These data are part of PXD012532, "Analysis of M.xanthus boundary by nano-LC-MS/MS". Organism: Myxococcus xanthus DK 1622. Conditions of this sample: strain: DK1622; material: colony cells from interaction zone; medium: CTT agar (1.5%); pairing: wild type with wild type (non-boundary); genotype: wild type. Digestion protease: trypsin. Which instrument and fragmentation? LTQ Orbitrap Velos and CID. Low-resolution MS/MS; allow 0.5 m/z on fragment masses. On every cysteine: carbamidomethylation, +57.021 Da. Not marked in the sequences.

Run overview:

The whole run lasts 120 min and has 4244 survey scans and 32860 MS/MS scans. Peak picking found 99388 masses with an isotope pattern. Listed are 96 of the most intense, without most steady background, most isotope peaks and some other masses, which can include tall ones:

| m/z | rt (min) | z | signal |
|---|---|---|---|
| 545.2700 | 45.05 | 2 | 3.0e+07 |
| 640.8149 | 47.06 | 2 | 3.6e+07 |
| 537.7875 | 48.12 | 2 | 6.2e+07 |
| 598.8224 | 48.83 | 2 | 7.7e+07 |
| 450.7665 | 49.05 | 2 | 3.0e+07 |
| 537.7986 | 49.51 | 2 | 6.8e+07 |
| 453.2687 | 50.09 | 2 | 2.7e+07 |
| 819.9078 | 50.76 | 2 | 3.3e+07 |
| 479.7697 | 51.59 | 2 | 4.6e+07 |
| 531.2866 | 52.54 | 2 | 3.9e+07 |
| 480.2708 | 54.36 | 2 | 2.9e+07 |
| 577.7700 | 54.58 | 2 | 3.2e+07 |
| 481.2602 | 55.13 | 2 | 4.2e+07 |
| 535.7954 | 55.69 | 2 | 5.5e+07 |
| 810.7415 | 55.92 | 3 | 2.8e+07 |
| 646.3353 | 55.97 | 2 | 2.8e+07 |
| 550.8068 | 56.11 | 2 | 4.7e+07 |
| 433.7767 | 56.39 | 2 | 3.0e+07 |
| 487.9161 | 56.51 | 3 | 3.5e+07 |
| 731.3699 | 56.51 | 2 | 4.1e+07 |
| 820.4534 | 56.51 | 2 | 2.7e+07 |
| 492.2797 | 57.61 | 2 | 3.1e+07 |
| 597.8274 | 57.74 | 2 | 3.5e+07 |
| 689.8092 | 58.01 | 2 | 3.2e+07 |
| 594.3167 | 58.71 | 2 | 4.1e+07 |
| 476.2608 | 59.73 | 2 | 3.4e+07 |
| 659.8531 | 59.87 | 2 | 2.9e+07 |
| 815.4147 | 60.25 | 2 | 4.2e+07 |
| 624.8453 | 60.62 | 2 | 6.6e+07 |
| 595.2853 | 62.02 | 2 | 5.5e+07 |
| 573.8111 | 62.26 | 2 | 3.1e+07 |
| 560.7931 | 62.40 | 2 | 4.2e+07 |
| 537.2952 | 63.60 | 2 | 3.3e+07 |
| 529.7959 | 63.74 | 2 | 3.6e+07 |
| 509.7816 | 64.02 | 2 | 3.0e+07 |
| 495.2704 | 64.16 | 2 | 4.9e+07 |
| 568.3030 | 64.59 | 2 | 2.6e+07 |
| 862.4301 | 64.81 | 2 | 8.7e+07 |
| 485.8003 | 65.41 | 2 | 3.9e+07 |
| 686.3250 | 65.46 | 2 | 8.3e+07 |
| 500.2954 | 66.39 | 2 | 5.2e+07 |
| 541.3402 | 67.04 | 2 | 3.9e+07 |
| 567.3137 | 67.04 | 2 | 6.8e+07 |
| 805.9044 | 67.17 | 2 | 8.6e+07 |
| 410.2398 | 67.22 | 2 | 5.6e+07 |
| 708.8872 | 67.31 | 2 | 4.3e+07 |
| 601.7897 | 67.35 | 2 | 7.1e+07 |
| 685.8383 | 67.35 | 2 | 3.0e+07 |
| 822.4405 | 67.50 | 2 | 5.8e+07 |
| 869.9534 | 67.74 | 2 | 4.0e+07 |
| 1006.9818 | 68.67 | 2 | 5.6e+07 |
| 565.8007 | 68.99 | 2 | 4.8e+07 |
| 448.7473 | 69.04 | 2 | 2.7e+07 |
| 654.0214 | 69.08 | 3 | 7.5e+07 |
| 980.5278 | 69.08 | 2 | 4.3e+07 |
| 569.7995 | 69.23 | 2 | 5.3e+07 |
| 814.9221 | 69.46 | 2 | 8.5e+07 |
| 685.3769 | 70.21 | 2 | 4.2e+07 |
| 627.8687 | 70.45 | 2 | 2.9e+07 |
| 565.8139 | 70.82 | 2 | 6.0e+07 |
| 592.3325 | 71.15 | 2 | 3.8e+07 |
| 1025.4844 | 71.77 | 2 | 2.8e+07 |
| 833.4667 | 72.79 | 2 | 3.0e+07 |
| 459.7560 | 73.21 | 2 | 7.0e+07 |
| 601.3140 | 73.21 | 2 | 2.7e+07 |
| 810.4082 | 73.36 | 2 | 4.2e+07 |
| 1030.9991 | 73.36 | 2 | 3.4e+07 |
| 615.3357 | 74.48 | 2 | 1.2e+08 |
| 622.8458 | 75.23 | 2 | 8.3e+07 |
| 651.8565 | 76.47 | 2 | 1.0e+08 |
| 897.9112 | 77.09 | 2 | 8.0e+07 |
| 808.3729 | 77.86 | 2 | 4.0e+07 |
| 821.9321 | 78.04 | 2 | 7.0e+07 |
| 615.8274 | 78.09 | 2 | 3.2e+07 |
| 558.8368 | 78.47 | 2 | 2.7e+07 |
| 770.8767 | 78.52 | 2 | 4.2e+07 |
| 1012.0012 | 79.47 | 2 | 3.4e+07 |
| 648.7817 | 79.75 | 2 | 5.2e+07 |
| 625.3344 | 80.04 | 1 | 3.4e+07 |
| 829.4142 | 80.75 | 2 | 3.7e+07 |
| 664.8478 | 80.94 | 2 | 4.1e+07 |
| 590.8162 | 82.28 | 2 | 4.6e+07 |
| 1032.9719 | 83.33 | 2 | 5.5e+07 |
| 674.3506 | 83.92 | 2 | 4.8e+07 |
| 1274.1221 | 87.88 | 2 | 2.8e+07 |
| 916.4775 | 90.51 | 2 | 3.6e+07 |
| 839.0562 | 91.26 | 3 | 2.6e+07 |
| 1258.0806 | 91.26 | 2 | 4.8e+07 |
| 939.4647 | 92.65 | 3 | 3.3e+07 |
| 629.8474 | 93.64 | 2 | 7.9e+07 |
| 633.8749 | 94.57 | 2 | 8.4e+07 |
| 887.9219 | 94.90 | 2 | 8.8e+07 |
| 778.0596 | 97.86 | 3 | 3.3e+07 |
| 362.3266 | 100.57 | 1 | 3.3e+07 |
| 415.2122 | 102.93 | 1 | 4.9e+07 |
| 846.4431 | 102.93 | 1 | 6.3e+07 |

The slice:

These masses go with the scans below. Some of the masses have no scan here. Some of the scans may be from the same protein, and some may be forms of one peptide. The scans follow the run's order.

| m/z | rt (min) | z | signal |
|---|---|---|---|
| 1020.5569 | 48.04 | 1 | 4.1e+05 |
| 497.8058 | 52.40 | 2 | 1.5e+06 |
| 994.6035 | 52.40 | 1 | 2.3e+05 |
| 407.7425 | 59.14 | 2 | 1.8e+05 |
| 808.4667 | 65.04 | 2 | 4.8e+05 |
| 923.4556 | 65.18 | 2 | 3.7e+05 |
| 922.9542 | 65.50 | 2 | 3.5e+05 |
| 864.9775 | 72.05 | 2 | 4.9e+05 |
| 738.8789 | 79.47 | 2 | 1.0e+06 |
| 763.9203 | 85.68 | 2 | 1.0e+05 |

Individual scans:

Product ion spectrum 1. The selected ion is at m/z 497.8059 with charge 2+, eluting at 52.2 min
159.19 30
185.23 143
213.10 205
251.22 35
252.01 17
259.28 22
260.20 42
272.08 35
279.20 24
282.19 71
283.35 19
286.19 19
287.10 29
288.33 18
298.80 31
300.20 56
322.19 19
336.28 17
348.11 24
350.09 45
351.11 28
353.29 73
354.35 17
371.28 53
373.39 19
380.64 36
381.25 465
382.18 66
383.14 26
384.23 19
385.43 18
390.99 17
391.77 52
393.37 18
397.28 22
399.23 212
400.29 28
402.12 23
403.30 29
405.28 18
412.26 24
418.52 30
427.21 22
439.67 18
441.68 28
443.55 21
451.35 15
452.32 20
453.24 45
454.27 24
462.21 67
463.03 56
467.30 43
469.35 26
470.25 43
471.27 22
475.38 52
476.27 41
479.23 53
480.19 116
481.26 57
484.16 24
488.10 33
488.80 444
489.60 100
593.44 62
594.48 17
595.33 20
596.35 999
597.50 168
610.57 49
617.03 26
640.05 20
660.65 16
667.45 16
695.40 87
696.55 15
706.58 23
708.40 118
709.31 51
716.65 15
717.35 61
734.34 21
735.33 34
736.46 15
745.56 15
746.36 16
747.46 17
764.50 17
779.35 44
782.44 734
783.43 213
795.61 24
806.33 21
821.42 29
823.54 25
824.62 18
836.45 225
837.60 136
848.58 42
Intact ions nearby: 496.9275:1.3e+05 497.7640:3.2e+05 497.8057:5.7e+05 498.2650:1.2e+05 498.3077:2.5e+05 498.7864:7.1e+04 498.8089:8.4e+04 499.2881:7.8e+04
Candidates, best first:
  VISVPVQPR [very high]
Peak annotations:
- 185.23: a2
- 213.10: b2
- 282.19: b3-H2O
- 300.20: b3
- 381.25: b4-H2O
- 399.23: b4
- 488.80: precursor-H2O++
- 596.35: y5
- 597.50: y5 13C
- 695.40: y6
- 696.55: y6 13C
- 782.44: y7
- 783.43: y7 13C

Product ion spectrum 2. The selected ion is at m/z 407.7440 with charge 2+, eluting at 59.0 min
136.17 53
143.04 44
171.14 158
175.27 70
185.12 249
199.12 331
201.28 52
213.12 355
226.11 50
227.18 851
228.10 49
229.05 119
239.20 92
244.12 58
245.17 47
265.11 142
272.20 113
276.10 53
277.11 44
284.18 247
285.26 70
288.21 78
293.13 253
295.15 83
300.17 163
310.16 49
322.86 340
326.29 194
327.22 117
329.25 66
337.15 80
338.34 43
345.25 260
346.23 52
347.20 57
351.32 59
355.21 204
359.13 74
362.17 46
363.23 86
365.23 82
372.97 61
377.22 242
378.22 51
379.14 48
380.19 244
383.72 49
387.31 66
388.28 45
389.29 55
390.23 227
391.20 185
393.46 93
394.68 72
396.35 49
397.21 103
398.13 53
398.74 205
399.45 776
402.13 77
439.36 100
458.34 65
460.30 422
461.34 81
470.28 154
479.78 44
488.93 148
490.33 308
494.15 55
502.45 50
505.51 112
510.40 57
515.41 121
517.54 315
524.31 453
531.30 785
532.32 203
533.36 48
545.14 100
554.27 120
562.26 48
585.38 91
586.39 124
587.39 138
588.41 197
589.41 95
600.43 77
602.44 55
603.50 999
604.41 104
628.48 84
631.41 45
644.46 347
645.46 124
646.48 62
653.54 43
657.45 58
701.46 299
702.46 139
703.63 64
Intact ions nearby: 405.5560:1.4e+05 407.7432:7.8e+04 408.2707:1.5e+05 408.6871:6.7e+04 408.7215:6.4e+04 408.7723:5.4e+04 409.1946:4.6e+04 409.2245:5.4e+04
Candidates, best first:
  LGLADGLR [high]
  LGIADGLR [very low]
Leucine and isoleucine cannot be told apart here.
Peak annotations (best match):
- 171.14: b2
- 175.27: y1
- 284.18: b3
- 288.21: y2
- 322.86: y6++
- 345.25: y3
- 355.21: b4
- 398.74: precursor-H2O++
- 460.30: y4
- 461.34: y4 13C
- 470.28: b5
- 531.30: y5
- 532.32: y5 13C
- 644.46: y6
- 645.46: y6 13C
- 701.46: y7
- 702.46: y7 13C

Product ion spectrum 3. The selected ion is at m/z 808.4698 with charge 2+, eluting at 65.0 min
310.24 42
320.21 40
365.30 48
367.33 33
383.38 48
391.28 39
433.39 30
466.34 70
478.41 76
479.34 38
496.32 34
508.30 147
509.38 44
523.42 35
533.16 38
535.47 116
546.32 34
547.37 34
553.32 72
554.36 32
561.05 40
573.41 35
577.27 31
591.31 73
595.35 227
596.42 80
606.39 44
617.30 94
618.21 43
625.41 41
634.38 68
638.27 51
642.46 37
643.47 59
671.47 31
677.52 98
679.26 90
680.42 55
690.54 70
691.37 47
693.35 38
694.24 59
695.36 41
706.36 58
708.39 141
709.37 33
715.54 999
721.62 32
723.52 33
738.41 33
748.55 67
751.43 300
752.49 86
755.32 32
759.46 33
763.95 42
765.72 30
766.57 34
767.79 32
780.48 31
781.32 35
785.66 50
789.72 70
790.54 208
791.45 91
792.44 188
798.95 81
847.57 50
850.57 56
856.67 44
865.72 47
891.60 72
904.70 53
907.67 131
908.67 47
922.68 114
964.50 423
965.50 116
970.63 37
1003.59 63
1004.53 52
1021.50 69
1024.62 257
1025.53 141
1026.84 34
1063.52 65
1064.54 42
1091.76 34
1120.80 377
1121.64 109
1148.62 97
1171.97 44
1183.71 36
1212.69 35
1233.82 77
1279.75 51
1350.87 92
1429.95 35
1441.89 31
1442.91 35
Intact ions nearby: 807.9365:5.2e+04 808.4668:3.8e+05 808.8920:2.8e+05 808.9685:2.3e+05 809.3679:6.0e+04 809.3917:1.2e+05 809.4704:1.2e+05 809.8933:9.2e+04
Candidates, best first:
  SVPVIGVGGVGVSPVHR [very high]
Peak annotations:
- 365.30: b4-H2O
- 383.38: b4
- 478.41: b5-H2O
- 496.32: b5
- 508.30: y4
- 509.38: y4 13C
- 535.47: b6-H2O
- 553.32: b6
- 554.36: b6 13C
- 595.35: y5
- 596.42: y5 13C
- 617.30: y13++
- 634.38: b7-H2O
- 715.54: y15++
- 748.55: b9-H2O
- 751.43: y7
- 752.49: y7 13C
- 766.57: b9
- 847.57: b10-H2O
- 850.57: y8
- 907.67: y9
- 908.67: y9 13C
- 922.68: b11
- 964.50: y10
- 965.50: y10 13C
- 1003.59: b12-H2O
- 1063.52: y11
- 1064.54: y11 13C
- 1120.80: y12
- 1121.64: y12 13C
- 1233.82: y13
- 1441.89: b16

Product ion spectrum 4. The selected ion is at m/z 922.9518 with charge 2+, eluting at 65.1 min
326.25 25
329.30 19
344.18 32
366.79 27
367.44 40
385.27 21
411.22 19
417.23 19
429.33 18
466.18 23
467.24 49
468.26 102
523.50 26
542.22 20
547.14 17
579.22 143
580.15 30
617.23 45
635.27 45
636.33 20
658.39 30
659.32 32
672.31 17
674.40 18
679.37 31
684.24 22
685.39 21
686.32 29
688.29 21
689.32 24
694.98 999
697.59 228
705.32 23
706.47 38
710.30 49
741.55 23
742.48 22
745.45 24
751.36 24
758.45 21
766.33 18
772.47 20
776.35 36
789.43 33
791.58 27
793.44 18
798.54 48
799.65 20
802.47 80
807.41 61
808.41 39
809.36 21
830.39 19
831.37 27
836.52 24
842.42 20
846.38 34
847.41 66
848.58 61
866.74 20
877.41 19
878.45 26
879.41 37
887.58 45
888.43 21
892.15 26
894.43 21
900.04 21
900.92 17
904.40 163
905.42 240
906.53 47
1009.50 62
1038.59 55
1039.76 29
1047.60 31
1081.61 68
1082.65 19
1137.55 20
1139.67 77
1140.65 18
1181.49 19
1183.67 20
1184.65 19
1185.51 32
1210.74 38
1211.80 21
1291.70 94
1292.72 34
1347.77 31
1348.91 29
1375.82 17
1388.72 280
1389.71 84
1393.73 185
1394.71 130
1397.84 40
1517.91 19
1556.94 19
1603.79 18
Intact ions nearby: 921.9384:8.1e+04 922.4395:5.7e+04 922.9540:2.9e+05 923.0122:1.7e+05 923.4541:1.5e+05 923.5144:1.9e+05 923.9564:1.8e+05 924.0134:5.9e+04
Candidates, best first:
  EVDLPPGQYTQAELER [very high]
Peak annotations:
- 326.25: b3-H2O
- 344.18: b3
- 417.23: y3
- 617.23: y5
- 694.98: y12++
- 745.45: y6
- 836.52: b8
- 846.38: y7
- 1009.50: y8
- 1291.70: y11
- 1292.72: y11 13C
- 1388.72: y12
- 1389.71: y12 13C

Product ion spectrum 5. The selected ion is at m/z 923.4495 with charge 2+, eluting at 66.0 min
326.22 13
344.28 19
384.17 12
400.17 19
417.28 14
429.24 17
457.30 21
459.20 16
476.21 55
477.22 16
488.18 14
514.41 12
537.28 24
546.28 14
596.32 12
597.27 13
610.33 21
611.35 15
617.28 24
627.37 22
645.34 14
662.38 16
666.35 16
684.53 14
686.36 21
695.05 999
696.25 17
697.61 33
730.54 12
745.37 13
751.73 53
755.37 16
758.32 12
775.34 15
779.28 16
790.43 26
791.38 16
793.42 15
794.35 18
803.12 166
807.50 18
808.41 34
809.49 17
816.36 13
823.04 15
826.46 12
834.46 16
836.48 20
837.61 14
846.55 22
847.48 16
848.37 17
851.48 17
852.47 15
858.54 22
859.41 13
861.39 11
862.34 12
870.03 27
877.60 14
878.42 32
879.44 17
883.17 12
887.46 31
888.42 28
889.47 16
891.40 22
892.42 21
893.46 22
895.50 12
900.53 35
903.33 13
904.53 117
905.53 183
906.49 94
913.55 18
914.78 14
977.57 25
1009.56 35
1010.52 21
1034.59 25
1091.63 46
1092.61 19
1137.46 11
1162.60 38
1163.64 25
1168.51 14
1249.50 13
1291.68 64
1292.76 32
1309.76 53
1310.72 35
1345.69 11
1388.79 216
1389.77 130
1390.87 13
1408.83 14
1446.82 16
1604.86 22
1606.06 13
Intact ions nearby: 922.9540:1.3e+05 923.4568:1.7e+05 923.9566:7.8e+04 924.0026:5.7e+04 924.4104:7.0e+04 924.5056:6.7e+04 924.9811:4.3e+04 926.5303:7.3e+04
Candidates, best first:
  EVDLPPGQYTQAELER selected as M+1 [moderate]
Peak annotations:
- 457.30: b4
- 537.28: b5-NH3
- 617.28: y5
- 695.05: y12++
- 751.73: y13++
- 808.41: a8
- 846.55: y7
- 858.54: y15++
- 1009.56: y8
- 1010.52: y8 13C
- 1291.68: y11
- 1292.76: y11 13C
- 1388.79: y12
- 1389.77: y12 13C

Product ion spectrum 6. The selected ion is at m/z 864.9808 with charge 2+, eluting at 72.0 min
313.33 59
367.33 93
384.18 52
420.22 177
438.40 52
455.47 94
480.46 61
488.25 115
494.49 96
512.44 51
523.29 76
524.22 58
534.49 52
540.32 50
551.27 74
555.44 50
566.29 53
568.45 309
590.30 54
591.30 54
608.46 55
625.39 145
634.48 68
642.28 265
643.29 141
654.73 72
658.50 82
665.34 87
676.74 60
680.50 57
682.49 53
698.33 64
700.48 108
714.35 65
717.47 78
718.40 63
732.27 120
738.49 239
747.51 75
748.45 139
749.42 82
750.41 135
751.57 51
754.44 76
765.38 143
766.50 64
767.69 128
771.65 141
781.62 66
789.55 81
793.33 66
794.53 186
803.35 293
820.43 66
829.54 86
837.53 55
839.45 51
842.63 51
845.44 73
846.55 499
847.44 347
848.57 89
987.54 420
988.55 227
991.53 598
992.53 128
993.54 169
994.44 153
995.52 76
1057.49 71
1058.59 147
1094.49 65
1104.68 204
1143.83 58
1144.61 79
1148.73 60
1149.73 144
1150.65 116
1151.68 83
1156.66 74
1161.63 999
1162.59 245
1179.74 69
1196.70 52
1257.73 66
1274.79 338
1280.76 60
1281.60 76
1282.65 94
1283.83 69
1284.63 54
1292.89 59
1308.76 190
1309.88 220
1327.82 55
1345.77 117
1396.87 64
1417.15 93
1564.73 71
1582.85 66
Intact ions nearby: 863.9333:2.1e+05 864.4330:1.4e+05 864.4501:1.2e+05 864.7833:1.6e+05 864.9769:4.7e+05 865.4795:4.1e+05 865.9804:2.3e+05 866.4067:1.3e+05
Candidates, best first:
  AQLAALGIENNTISSVK [very high]
Peak annotations:
- 313.33: b3
- 367.33: b4-NH3
- 384.18: b4
- 420.22: y4
- 438.40: b5-NH3
- 540.32: a6
- 551.27: b6-NH3
- 568.45: b6
- 608.46: b7-NH3
- 625.39: b7
- 634.48: y6
- 738.49: b8
- 748.45: y7
- 749.42: y7 13C
- 765.38: y15++
- 829.54: y16++
- 845.44: y8-NH3
- 991.53: y9
- 992.53: y9 13C
- 1104.68: y10
- 1144.61: y11-NH3
- 1161.63: y11
- 1162.59: y11 13C
- 1179.74: b12-NH3
- 1196.70: b12
- 1257.73: y12-NH3
- 1274.79: y12
- 1309.88: b13
- 1327.82: y13-H2O
- 1345.77: y13
- 1396.87: b14
- 1582.85: b16

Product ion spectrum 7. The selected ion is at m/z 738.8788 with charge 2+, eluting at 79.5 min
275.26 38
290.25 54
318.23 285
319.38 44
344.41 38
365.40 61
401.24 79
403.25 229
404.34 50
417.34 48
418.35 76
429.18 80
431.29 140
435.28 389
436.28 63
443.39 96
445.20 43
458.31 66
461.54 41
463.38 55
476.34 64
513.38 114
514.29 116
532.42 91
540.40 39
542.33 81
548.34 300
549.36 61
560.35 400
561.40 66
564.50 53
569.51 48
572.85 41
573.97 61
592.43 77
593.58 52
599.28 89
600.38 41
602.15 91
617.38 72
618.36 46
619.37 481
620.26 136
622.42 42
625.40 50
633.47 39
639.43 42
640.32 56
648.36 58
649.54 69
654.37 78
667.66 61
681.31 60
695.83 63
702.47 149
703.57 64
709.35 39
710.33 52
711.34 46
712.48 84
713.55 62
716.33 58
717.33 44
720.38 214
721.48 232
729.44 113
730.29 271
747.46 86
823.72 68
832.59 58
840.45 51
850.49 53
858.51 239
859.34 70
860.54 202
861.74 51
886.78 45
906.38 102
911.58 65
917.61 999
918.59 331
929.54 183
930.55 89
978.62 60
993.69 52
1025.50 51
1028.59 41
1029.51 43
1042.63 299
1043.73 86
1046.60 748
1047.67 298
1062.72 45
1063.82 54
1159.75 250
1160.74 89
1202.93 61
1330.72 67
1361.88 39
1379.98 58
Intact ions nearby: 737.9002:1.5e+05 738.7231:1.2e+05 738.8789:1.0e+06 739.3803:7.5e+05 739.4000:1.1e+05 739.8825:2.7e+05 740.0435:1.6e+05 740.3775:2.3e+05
Candidates, best first: no reliable match

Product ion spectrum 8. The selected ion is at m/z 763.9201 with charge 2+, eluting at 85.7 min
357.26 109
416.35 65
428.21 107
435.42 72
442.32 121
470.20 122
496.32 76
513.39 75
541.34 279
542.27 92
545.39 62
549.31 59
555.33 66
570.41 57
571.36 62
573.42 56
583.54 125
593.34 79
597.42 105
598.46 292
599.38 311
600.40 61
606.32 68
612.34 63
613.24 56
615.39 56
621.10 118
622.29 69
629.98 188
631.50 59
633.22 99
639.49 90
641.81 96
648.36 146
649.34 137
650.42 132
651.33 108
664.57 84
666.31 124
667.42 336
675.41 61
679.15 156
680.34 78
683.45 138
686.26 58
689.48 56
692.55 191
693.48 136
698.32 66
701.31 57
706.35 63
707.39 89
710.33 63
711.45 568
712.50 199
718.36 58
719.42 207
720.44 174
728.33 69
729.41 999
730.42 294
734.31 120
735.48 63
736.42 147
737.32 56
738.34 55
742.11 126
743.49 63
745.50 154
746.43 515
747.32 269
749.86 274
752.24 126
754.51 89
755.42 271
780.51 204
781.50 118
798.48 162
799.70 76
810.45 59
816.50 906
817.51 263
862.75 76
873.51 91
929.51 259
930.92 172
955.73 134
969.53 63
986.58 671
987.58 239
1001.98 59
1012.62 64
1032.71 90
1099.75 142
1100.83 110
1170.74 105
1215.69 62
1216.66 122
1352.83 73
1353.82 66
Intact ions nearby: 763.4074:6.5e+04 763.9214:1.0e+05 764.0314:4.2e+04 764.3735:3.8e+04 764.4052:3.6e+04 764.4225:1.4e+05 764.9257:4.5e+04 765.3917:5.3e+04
Candidates, best first:
  VAWALGLSPSELQR [very high]
Peak annotations:
- 357.26: b3
- 416.35: y3
- 428.21: b4
- 513.39: a5
- 541.34: b5
- 542.27: b5 13C
- 545.39: y4
- 570.41: a6
- 598.46: b6
- 615.39: y5-NH3
- 679.15: y12++
- 683.45: a7
- 711.45: b7
- 712.50: b7 13C
- 729.41: y6
- 730.42: y6 13C
- 780.51: b8-H2O
- 781.50: b8-H2O 13C
- 798.48: b8
- 816.50: y7
- 817.51: y7 13C
- 929.51: y8
- 969.53: y9-NH3
- 986.58: y9
- 987.58: y9 13C
- 1099.75: y10
- 1100.83: y10 13C
- 1170.74: y11
- 1352.83: b13
- 1353.82: b13 13C

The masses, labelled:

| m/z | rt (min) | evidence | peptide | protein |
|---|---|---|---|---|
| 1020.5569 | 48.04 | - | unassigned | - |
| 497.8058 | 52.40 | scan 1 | VISVPVQPR | tps |
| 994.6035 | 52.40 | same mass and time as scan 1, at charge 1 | VISVPVQPR | tps |
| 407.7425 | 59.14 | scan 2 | LGLADGLR | Uncharacterized protein (Q1D636) |
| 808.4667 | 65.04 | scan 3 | SVPVIGVGGVGVSPVHR | Acetyltransferase, GNAT family (Q1D035) |
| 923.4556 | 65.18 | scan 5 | EVDLPPGQYTQAELER selected as M+1 (uncertain) | tps (or a close relative), if the peptide is right |
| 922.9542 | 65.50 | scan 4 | EVDLPPGQYTQAELER | tps (or a close relative) |
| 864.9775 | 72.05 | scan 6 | AQLAALGIENNTISSVK | tps |
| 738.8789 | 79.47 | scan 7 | unassigned | - |
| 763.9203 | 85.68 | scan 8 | VAWALGLSPSELQR | Uncharacterized protein (Q1D636) |

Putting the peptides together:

- Scans 1, 4 and 6: 3 peptides of Development-specific protein S (tps, P02966). These scans cover residues 27-43, 84-92 and 105-120 of its 173 residues. 1 of the peptides could also come from a close relative. Scan 5 may belong here too.
- Scans 2 and 8: 2 peptides of Uncharacterized protein (MXAN_3701, Q1D636). These scans cover residues 409-422 and 519-526 of its 534 residues.